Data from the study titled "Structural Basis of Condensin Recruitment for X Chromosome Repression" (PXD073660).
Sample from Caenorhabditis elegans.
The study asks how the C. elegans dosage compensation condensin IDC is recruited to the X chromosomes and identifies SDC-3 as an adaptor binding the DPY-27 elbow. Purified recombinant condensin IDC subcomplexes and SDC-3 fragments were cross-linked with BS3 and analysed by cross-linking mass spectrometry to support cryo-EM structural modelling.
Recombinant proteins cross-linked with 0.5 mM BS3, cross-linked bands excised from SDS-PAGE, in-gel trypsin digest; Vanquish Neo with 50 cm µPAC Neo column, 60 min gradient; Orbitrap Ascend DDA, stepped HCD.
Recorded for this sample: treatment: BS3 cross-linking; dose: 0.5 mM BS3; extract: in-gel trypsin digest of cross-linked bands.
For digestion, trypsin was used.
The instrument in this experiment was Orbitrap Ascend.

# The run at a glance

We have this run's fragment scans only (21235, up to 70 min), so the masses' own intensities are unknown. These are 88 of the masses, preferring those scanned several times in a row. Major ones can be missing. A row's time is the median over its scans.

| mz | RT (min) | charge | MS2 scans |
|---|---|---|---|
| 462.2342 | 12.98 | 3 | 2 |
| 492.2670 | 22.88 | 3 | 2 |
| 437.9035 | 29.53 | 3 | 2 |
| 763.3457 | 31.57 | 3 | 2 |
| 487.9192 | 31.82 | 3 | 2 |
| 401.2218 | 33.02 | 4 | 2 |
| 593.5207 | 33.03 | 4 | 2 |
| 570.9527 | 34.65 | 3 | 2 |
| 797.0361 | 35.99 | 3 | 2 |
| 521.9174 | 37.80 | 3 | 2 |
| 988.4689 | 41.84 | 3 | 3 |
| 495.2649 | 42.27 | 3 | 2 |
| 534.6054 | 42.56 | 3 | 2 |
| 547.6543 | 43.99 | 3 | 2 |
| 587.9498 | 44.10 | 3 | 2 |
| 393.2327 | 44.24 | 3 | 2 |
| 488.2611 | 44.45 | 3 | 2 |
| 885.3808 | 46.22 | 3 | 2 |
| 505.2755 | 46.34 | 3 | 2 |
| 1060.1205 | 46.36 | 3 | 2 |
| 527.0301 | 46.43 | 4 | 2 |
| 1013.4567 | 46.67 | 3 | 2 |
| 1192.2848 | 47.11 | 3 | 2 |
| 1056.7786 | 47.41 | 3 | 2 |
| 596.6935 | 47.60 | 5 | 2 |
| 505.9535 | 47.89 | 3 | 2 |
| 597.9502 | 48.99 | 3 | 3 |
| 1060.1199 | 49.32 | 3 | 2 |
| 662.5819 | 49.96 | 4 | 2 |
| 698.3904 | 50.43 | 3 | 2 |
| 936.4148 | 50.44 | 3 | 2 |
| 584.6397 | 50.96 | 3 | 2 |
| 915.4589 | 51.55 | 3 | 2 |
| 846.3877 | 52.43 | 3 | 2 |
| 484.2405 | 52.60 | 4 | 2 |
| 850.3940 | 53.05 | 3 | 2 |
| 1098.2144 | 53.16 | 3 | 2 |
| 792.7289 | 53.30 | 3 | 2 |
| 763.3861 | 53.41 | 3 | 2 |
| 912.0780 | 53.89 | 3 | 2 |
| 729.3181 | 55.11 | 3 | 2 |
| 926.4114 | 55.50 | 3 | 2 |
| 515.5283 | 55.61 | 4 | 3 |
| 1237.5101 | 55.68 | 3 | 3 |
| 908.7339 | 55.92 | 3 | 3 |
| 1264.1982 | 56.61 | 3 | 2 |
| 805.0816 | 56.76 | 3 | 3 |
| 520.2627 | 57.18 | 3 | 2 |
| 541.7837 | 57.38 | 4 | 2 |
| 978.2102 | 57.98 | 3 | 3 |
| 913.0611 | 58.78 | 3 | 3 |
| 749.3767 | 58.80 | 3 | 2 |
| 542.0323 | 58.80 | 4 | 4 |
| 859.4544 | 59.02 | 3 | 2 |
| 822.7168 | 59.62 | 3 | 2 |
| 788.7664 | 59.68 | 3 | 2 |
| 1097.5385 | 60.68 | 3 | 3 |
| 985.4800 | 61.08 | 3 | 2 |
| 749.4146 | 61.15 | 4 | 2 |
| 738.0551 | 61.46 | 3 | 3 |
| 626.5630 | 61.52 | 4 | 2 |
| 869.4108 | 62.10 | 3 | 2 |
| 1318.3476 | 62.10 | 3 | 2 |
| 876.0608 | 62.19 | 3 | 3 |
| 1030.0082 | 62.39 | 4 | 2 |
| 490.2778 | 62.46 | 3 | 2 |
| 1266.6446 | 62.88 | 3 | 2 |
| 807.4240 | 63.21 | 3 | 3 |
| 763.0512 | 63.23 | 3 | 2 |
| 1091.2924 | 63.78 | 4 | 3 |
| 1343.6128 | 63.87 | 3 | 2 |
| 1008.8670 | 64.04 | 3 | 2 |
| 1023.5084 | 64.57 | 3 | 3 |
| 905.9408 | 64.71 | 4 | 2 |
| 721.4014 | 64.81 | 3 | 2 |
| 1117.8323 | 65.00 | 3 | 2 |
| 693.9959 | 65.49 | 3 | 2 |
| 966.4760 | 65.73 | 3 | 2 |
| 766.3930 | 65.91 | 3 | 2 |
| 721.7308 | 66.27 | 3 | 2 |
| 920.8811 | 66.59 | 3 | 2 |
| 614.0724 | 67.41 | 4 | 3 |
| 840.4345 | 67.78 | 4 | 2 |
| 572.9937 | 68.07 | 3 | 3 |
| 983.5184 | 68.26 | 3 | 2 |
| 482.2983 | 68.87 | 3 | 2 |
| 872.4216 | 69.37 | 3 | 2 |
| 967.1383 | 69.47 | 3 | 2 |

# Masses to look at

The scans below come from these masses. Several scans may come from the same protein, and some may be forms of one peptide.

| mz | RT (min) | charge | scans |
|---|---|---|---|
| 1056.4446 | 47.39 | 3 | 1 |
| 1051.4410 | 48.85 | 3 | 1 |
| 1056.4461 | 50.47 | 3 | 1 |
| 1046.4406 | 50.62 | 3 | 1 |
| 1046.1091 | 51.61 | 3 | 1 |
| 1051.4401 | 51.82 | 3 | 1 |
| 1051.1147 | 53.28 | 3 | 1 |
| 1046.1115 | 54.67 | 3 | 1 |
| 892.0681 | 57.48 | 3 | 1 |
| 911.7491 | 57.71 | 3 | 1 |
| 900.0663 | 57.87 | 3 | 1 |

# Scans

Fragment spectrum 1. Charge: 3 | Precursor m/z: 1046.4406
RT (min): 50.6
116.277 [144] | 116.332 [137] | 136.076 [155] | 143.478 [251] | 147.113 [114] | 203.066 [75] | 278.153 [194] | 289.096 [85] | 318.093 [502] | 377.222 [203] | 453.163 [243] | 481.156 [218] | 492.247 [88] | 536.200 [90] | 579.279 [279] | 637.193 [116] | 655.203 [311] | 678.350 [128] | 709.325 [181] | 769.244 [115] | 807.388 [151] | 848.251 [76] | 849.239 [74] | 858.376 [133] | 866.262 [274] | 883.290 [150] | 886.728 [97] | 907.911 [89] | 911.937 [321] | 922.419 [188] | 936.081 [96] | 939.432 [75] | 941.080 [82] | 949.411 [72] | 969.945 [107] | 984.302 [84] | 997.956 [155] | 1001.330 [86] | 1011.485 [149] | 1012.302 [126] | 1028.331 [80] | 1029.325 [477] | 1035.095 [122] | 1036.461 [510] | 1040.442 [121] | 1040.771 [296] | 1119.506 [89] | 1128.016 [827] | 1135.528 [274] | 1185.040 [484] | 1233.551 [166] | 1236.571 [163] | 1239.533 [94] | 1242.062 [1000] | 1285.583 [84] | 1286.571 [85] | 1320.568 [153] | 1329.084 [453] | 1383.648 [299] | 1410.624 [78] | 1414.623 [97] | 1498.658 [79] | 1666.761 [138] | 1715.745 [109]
Labelled peaks: no assignments
Sequences that fit: unassigned

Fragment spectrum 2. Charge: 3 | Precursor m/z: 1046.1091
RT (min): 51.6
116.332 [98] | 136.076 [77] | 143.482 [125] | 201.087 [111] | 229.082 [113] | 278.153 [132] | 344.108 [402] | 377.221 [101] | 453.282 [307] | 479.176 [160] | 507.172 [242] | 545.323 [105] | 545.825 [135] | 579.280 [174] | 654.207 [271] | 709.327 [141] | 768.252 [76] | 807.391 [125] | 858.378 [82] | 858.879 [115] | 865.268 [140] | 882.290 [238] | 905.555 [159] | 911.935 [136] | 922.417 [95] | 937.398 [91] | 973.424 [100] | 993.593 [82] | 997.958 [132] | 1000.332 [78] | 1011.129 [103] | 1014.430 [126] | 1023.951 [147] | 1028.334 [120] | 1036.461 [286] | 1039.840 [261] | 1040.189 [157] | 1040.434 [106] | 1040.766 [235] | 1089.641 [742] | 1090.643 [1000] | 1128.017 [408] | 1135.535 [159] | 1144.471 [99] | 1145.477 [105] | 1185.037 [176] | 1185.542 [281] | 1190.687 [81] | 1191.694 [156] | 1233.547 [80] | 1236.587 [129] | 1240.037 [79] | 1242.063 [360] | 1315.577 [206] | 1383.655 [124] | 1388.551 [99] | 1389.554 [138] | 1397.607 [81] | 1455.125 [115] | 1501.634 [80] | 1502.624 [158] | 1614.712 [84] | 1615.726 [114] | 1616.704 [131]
Labelled peaks: 136.076: imm(Y), 201.087: a2, 229.082: b2, 278.153: y2, 344.108: b3, 377.221: y3, 479.176: a4, 507.172: b4, 579.280: y5, 654.207: b5, 768.252: b6, 807.391: y7, 865.268: b7-NH3, 882.290: b7, 911.935: y16 2+, 922.417: y8, 997.958: y18 2+, 1028.334: b8-NH3, 1036.461: y9, 1040.434: precursor-NH3 3+, 1040.766: precursor-NH3 3+ iso1, 1128.017: y20 2+, 1135.535: y10, 1185.037: y21 2+, 1185.542: y21 2+ iso1, 1233.547: y22-NH3 2+, 1236.587: y11, 1242.063: y22 2+, 1315.577: y23 2+, 1383.655: y12
Sequences that fit:
1. [Delta:H(2)C(2)]-SDDYM[Oxidation]NNYPGDRPADFTVNDEVSDVMK | strong

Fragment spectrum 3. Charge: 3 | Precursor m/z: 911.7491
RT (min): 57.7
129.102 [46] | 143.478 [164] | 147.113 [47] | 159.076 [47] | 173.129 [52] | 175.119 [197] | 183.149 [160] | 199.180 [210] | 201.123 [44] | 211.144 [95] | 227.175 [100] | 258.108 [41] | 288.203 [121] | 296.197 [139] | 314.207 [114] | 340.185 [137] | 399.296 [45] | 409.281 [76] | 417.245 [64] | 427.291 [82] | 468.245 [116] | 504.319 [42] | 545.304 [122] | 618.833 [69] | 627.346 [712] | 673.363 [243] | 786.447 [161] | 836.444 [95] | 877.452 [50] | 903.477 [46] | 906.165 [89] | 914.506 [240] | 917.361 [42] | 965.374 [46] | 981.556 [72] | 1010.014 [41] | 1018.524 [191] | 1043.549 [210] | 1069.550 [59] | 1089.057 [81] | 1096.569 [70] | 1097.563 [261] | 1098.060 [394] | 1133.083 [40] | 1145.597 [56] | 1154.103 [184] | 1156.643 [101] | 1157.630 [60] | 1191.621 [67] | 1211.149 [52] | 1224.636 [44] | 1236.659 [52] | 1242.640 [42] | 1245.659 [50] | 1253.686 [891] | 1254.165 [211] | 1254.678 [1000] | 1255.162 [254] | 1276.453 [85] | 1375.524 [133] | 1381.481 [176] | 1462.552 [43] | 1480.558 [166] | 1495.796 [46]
Labelled peaks: 175.119: y1, 288.203: y2, 340.185: int PLE, 417.245: y3, 468.245: int PLEQ, 545.304: y4, 618.833: y10-NH3 2+, 627.346: y10 2+, 673.363: y5, 786.447: y6, 914.506: y7, 965.374: b9, 1043.549: y8, 1156.643: y9, 1236.659: y10-NH3, 1253.686: y10, 1381.481: b12, 1462.552: b13-H2O, 1480.558: b13
Sequences that fit:
1. MWSGEDSTAEDD[Carbamidomethyl]VPLEQIQQEIR | very weak
2. MWSGEDSTAED[Carbamidomethyl]DVPLEQIQQEIR | very weak
3. MWSGEDSTAE[Carbamidomethyl]DDVPLEQIQQEIR | very weak
4. [Carbamidomethyl]-MWSGEDSTAEDDVPLEQIQQEIR | very weak
Same sequence; the site is what is uncertain.

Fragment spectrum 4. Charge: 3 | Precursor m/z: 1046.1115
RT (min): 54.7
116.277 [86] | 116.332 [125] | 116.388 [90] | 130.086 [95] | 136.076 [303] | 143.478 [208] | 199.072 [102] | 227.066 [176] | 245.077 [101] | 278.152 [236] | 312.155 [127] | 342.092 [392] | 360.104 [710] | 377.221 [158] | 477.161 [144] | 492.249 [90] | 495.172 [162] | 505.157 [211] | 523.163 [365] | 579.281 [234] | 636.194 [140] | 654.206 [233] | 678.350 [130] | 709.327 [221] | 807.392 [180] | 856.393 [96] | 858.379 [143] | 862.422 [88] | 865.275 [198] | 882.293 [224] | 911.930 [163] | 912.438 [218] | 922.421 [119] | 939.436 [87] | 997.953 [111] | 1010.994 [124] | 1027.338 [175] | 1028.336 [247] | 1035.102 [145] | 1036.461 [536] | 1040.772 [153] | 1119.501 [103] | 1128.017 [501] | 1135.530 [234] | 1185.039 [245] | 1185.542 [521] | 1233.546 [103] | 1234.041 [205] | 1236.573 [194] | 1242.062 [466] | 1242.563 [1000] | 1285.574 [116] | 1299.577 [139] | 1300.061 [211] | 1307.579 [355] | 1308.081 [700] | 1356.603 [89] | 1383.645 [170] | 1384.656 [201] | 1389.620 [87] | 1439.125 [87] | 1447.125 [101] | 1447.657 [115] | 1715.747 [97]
The same precursor as scan 2, but 3 min later. A modification may sit on another residue here, which would move the fragments between the two sites. The peaks in common include that scan's y10, y11, y12, y16 2+, y18 2+, y20 2+, y21 2+ and y22 2+.
Labelled peaks: 130.086: y1-NH3, 136.076: imm(Y), 227.066: b2-H2O, 245.077: b2, 278.152: y2, 342.092: b3-H2O, 360.104: b3, 377.221: y3, 492.249: y4, 495.172: a4, 505.157: b4-H2O, 523.163: b4, 579.281: y5, 636.194: b5-H2O, 654.206: b5, 678.350: y6, 807.392: y7, 882.293: b7, 911.930: y16 2+, 912.438: y16 2+ iso1, 922.421: y8, 997.953: y18 2+, 1027.338: b8-H2O, 1028.336: b8-NH3, 1036.461: y9, 1119.501: y20-NH3 2+, 1128.017: y20 2+, 1135.530: y10, 1185.039: y21 2+, 1185.542: y21 2+ iso1, 1233.546: y22-NH3 2+, 1234.041: y22-NH3 2+ iso1, 1236.573: y11, 1242.062: y22 2+, 1242.563: y22 2+ iso1, 1307.579: y23 2+, 1308.081: y23 2+ iso1, 1383.645: y12, 1384.656: y12 iso1
Sequences that fit:
1. [Acetyl]-SDDYMNNYPGDRPADFTVNDEVSDVMK | strong

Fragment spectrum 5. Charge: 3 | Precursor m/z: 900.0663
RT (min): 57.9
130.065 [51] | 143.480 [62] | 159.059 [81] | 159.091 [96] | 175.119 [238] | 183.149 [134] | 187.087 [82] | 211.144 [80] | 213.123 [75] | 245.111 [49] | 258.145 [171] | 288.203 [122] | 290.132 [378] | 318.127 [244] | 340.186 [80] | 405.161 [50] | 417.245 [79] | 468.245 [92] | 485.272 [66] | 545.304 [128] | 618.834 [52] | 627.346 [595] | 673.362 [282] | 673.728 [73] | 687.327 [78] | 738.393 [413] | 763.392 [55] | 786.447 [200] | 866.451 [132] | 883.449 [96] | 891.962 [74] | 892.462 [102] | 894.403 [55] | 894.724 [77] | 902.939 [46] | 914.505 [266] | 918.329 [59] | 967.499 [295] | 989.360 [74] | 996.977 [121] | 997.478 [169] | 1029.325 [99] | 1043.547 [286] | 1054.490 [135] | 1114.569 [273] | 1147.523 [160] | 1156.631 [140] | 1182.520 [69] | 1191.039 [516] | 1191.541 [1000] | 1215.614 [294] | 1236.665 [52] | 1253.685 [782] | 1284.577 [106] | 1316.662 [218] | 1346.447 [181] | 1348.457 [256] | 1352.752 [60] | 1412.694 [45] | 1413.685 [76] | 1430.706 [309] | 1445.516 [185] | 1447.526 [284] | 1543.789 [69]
Labelled peaks: 159.091: imm(W), 175.119: y1, 183.149: int PL-CO, 211.144: int PL, 288.203: y2, 290.132: a2, 318.127: b2, 340.186: int PLE, 405.161: b3, 417.245: y3, 468.245: int PLEQ, 545.304: y4, 618.834: y10-NH3 2+, 627.346: y10 2+, 673.362: y5, 786.447: y6, 902.939: y15 2+, 914.505: y7, 996.977: y17 2+, 997.478: y17 2+ iso1, 1043.547: y8, 1054.490: y18 2+, 1147.523: y20 2+, 1156.631: y9, 1182.520: y21-NH3 2+, 1191.039: y21 2+, 1191.541: y21 2+ iso1, 1236.665: y10-NH3, 1253.685: y10, 1346.447: b12, 1352.752: y11, 1445.516: b13
Sequences that fit:
1. MWSGEDSTAEDDVPLEQIQQEIR with a sodium ion in place of a proton (+21.982 Da); the site is not settled | strong

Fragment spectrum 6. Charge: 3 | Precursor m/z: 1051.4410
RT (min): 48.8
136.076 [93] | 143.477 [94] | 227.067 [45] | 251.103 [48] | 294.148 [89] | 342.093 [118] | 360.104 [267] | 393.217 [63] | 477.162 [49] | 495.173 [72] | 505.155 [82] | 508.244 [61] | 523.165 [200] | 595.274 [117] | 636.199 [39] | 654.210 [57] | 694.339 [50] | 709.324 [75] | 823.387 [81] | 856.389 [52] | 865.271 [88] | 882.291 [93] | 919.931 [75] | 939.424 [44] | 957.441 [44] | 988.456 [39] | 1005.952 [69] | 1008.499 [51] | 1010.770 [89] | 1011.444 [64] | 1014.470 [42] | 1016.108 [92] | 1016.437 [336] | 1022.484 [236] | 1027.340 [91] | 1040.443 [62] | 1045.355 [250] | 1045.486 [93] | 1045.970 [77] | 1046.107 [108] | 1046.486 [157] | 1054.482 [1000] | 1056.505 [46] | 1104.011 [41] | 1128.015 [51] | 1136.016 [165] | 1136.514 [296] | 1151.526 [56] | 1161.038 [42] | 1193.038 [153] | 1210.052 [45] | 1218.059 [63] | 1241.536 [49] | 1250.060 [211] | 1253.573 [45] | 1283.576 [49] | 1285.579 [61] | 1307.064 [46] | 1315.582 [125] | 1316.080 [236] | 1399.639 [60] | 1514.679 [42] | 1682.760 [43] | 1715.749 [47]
Compared with scan 4, the neutral mass is about 15.99 Da heavier. The peaks in common include that scan's b3, b4, b5 and b7. Shifted by that mass: that scan's y2 to 294.148, y3 to 393.217, y4 to 508.244, y5 to 595.274, y6 to 694.339.
Labelled peaks: 136.076: imm(Y), 227.067: b2-H2O, 294.148: y2, 342.093: b3-H2O, 360.104: b3, 393.217: y3, 495.173: a4, 505.155: b4-H2O, 508.244: y4, 523.165: b4, 595.274: y5, 636.199: b5-H2O, 654.210: b5, 694.339: y6, 823.387: y7, 865.271: b7-NH3, 882.291: b7, 919.931: y16 2+, 988.456: y9-CH4SO, 1005.952: y18 2+, 1022.484: y19-CH4SO 2+, 1027.340: b8-H2O, 1045.355: b8, 1045.486: y19-H2O 2+, 1045.970: y19-NH3 2+, 1054.482: y19 2+, 1104.011: y20-CH4SO 2+, 1136.016: y20 2+, 1136.514: y20 2+ iso1, 1151.526: y10, 1161.038: y21-CH4SO 2+, 1193.038: y21 2+, 1218.059: y22-CH4SO 2+, 1241.536: y22-NH3 2+, 1250.060: y22 2+, 1283.576: y23-CH4SO 2+, 1307.064: y23-NH3 2+, 1315.582: y23 2+, 1316.080: y23 2+ iso1, 1399.639: y12, 1514.679: y13, 1682.760: y15
Sequences that fit:
1. [Acetyl]-SDDYMNNYPGDRPADFTVNDEVSDVM[Oxidation]K | strong

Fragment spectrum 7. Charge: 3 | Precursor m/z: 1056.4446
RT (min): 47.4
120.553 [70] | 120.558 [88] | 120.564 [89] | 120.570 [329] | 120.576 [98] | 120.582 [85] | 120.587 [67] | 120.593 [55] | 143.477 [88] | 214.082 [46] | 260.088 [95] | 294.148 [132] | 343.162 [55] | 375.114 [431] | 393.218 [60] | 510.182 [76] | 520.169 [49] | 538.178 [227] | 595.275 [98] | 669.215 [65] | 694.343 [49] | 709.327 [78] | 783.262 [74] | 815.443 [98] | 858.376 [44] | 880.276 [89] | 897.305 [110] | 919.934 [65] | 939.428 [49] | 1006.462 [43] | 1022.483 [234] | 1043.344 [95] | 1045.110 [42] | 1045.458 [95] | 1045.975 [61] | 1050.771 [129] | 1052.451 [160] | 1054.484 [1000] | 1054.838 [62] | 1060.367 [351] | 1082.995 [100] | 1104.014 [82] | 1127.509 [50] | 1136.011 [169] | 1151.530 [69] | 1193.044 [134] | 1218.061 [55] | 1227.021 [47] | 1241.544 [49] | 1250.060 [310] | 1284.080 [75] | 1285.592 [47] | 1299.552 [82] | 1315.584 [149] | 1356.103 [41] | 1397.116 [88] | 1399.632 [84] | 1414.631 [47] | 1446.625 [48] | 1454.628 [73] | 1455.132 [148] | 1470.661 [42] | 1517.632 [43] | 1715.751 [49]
Labelled peaks: 260.088: b2, 294.148: y2, 375.114: b3, 393.218: y3, 510.182: a4, 520.169: b4-H2O, 538.178: b4, 595.275: y5, 669.215: b5, 694.343: y6, 783.262: b6, 880.276: b7-NH3, 897.305: b7, 919.934: y16 2+, 1022.483: y19-CH4SO 2+, 1043.344: b8-NH3, 1045.975: y19-NH3 2+, 1050.771: precursor-NH3 3+, 1052.451: y9, 1054.484: y19 2+, 1060.367: b8, 1104.014: y20-CH4SO 2+, 1127.509: y20-NH3 2+, 1136.011: y20 2+, 1151.530: y10, 1193.044: y21 2+, 1218.061: y22-CH4SO 2+, 1241.544: y22-NH3 2+, 1250.060: y22 2+, 1315.584: y23 2+, 1397.116: y24 2+, 1399.632: y12, 1454.628: y25 2+, 1455.132: y25 2+ iso1
Sequences that fit:
1. [Carbamidomethyl]-SDDYMNNYPGDRPADFTVNDEVSDVM[Oxidation]K | weak
2. SD[Carbamidomethyl]DYMNNYPGDRPADFTVNDEVSDVM[Oxidation]K | very weak
Same sequence; the site is what is uncertain.

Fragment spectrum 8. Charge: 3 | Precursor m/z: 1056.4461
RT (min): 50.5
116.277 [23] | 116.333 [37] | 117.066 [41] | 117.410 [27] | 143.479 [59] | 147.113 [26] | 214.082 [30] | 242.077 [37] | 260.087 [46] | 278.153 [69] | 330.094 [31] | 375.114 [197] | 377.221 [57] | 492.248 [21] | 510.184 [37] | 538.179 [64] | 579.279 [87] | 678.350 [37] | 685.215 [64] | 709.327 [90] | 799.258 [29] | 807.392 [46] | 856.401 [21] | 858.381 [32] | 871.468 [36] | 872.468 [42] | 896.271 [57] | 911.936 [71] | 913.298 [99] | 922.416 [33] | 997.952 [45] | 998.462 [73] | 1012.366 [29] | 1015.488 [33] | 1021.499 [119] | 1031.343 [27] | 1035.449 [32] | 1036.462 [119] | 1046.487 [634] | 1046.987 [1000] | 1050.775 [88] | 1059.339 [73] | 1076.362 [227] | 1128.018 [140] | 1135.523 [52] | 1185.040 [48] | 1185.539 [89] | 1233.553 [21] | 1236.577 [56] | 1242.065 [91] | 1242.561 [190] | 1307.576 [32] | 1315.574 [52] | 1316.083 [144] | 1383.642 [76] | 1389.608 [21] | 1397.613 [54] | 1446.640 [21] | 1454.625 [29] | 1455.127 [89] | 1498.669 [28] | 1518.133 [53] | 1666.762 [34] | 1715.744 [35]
Against scan 6, the neutral mass is about 15.02 Da heavier. The peaks in common include scan 6's y23 2+. Shifted by that mass: that scan's b3 to 375.114, b4 to 538.179.
Labelled peaks: 117.066: a1, 147.113: y1, 242.077: b2-H2O, 260.087: b2, 278.153: y2, 375.114: b3, 377.221: y3, 492.248: y4, 510.184: a4, 538.179: b4, 579.279: y5, 678.350: y6, 685.215: b5, 799.258: b6, 807.392: y7, 896.271: b7-NH3, 911.936: y16 2+, 913.298: b7, 922.416: y8, 997.952: y18 2+, 998.462: y18 2+ iso1, 1012.366: b8-CH4SO, 1036.462: y9, 1046.487: y19 2+, 1046.987: y19 2+ iso1, 1050.775: precursor-NH3 3+, 1059.339: b8-NH3, 1076.362: b8, 1128.018: y20 2+, 1135.523: y10, 1185.040: y21 2+, 1185.539: y21 2+ iso1, 1233.553: y22-NH3 2+, 1236.577: y11, 1242.065: y22 2+, 1242.561: y22 2+ iso1, 1315.574: y23 2+, 1316.083: y23 2+ iso1, 1383.642: y12, 1454.625: y25 2+, 1455.127: y25 2+ iso1, 1498.669: y13, 1666.762: y15
Sequences that fit:
1. [Carbamidomethyl]-SDDYM[Oxidation]NNYPGDRPADFTVNDEVSDVMK | moderate
2. SD[Carbamidomethyl]DYM[Oxidation]NNYPGDRPADFTVNDEVSDVMK | very weak
Same sequence; the site is what is uncertain.

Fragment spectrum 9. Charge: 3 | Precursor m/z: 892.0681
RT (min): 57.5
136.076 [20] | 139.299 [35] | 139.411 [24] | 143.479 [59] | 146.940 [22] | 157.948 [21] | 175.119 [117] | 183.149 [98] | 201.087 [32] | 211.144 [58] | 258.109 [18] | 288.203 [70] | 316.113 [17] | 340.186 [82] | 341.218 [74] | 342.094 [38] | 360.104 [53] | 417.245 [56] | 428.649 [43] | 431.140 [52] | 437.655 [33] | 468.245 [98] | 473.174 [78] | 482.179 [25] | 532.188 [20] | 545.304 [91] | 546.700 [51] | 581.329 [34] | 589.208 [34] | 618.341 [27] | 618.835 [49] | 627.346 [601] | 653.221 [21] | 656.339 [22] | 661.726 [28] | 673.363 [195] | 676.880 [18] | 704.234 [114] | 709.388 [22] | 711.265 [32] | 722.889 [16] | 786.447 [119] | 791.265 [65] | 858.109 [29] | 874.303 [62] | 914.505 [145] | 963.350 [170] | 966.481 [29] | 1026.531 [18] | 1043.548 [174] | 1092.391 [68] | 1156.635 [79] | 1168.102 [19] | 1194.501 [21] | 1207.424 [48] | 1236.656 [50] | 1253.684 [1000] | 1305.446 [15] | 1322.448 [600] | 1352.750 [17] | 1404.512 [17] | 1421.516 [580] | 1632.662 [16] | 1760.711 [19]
Labelled peaks: 175.119: y1, 183.149: int PL-CO, 201.087: int AE, 211.144: int PL, 258.109: int EQ, 288.203: y2, 316.113: b2-H2O, 340.186: int PLE, 342.094: int EDD-H2O, 360.104: int EDD, 417.245: y3, 431.140: int AEDD, 468.245: int PLEQ, 545.304: y4, 581.329: int PLEQI, 589.208: b5, 618.341: y10-H2O 2+, 618.835: y10-NH3 2+, 627.346: y10 2+, 656.339: y5-NH3, 673.363: y5, 676.880: y11 2+, 704.234: b6, 709.388: int PLEQIQ, 786.447: y6, 791.265: b7, 874.303: b8-H2O, 914.505: y7, 963.350: b9, 1043.548: y8, 1092.391: b10, 1156.635: y9, 1207.424: b11, 1236.656: y10-NH3, 1253.684: y10, 1322.448: b12, 1352.750: y11, 1421.516: b13
Sequences that fit:
1. M[Oxidation]WS[Dehydrated]GEDSTAEDDVPLEQIQQEIR | very weak
2. M[Oxidation]WSGE[Dehydrated]DSTAEDDVPLEQIQQEIR | very weak
3. M[Oxidation]WSGED[Dehydrated]STAEDDVPLEQIQQEIR | very weak
4. M[Oxidation]WSGEDS[Dehydrated]TAEDDVPLEQIQQEIR | very weak
Same sequence; the site is what is uncertain.

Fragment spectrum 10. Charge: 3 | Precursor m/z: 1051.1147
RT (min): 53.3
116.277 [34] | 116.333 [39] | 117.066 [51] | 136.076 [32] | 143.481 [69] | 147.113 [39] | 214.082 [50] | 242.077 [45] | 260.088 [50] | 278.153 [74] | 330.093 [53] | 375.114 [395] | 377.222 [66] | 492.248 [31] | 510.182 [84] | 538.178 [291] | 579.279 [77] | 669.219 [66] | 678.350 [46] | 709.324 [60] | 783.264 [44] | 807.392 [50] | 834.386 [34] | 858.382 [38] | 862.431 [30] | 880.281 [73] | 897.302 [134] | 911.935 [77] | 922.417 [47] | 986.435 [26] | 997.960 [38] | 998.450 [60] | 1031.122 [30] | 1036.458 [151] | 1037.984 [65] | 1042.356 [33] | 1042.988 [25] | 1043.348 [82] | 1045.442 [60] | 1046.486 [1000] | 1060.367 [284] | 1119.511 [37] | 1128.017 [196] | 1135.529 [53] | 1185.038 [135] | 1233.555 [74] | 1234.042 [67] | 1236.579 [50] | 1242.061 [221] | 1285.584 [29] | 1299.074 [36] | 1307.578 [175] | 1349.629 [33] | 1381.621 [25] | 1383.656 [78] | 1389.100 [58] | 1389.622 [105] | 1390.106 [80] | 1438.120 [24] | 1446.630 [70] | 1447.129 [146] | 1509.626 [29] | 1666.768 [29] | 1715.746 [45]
Against scan 4, this peptide measures about 15.01 Da heavier. Recurring here: scan 4's y11, y12, y16 2+, y18 2+, y20 2+, y21 2+, y22 2+ and y23 2+. Shifted by that mass: scan 4's b2 to 260.088, b3 to 375.114, b4 to 538.178, b5 to 669.219, b7 to 897.302.
Labelled peaks: 117.066: a1, 136.076: imm(Y), 147.113: y1, 242.077: b2-H2O, 260.088: b2, 278.153: y2, 375.114: b3, 377.222: y3, 492.248: y4, 510.182: a4, 538.178: b4, 579.279: y5, 669.219: b5, 678.350: y6, 783.264: b6, 807.392: y7, 880.281: b7-NH3, 897.302: b7, 911.935: y16 2+, 922.417: y8, 997.960: y18 2+, 1036.458: y9, 1042.356: b8-H2O, 1043.348: b8-NH3, 1045.442: precursor-NH3 3+, 1046.486: y19 2+, 1060.367: b8, 1119.511: y20-NH3 2+, 1128.017: y20 2+, 1135.529: y10, 1185.038: y21 2+, 1233.555: y22-NH3 2+, 1236.579: y11, 1242.061: y22 2+, 1299.074: y23-NH3 2+, 1307.578: y23 2+, 1383.656: y12, 1389.100: y24 2+, 1438.120: y25-NH3 2+, 1446.630: y25 2+, 1447.129: y25 2+ iso1, 1666.768: y15
Sequences that fit:
1. [Carbamidomethyl]-SDDYMNNYPGDRPADFTVNDEVSDVMK | moderate

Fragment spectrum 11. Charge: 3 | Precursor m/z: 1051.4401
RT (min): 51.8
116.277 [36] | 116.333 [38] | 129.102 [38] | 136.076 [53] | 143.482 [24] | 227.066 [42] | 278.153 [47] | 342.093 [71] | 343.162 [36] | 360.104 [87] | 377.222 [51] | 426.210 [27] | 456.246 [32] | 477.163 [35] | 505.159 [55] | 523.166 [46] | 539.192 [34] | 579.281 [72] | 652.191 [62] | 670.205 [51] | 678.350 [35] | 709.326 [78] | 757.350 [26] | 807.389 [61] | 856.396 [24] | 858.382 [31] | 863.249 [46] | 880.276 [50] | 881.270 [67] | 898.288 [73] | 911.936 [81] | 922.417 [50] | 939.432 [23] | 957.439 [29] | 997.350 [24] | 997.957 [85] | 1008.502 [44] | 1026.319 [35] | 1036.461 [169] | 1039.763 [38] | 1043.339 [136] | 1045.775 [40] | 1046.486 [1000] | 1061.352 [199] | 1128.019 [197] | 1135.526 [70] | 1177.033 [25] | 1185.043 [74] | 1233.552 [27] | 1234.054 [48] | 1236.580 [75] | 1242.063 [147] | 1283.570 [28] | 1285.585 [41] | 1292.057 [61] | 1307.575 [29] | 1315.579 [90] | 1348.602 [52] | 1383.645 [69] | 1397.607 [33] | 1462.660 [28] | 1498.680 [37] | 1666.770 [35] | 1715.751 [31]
The same precursor as scan 6, but 3 min later. A modification may sit on another residue here, which would move the fragments between the two sites. Recurring here: scan 6's b3, b4 and y23 2+.
Labelled peaks: 129.102: y1-H2O, 136.076: imm(Y), 227.066: b2-H2O, 278.153: y2, 342.093: b3-H2O, 360.104: b3, 377.222: y3, 426.210: int PGDR, 505.159: b4-H2O, 523.166: b4, 539.192: int YM[Oxidation]NN, 579.281: y5, 652.191: b5-H2O, 670.205: b5, 678.350: y6, 807.389: y7, 880.276: b7-H2O, 881.270: b7-NH3, 898.288: b7, 911.936: y16 2+, 922.417: y8, 997.350: b8-CH4SO, 997.957: y18 2+, 1036.461: y9, 1043.339: b8-H2O, 1045.775: precursor-NH3 3+, 1046.486: y19 2+, 1061.352: b8, 1128.019: y20 2+, 1135.526: y10, 1185.043: y21 2+, 1233.552: y22-NH3 2+, 1234.054: y22-NH3 2+ iso1, 1236.580: y11, 1242.063: y22 2+, 1315.579: y23 2+, 1383.645: y12, 1498.680: y13, 1666.770: y15
Sequences that fit:
1. [Acetyl]-SDDYM[Oxidation]NNYPGDRPADFTVNDEVSDVMK | strong

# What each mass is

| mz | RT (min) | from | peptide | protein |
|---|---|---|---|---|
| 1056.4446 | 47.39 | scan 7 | [Carbamidomethyl]-SDDYMNNYPGDRPADFTVNDEVSDVM[Oxidation]K (only a guess) | dpy-26, if the peptide is right |
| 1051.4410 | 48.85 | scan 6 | [Acetyl]-SDDYMNNYPGDRPADFTVNDEVSDVM[Oxidation]K | dpy-26 |
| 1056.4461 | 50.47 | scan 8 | [Carbamidomethyl]-SDDYM[Oxidation]NNYPGDRPADFTVNDEVSDVMK (uncertain) | dpy-26, if the peptide is right |
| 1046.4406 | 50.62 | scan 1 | not assigned | - |
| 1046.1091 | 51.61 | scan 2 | [Delta:H(2)C(2)]-SDDYM[Oxidation]NNYPGDRPADFTVNDEVSDVMK | dpy-26 |
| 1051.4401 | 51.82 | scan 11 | [Acetyl]-SDDYM[Oxidation]NNYPGDRPADFTVNDEVSDVMK | dpy-26 |
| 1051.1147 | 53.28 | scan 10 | [Carbamidomethyl]-SDDYMNNYPGDRPADFTVNDEVSDVMK (uncertain) | dpy-26, if the peptide is right |
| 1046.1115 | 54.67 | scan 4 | [Acetyl]-SDDYMNNYPGDRPADFTVNDEVSDVMK | dpy-26 |
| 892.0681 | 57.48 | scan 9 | M[Oxidation]WS[Dehydrated]GEDSTAEDDVPLEQIQQEIR (only a guess) | dpy-26, if the peptide is right |
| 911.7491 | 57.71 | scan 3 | MWSGEDSTAEDD[Carbamidomethyl]VPLEQIQQEIR (only a guess) | dpy-26, if the peptide is right |
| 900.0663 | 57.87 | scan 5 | MWSGEDSTAEDDVPLEQIQQEIR with a sodium ion in place of a proton (+21.982 Da); the site is not settled | dpy-26 |

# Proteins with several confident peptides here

- Scans 2, 4, 5, 6 and 11: 2 peptides of Condensin complex subunit dpy-26 (dpy-26, G5EGE9). These scans cover residues 583-632 of its 1263 residues. Scans 3, 7, 8, 9 and 10 may belong here too.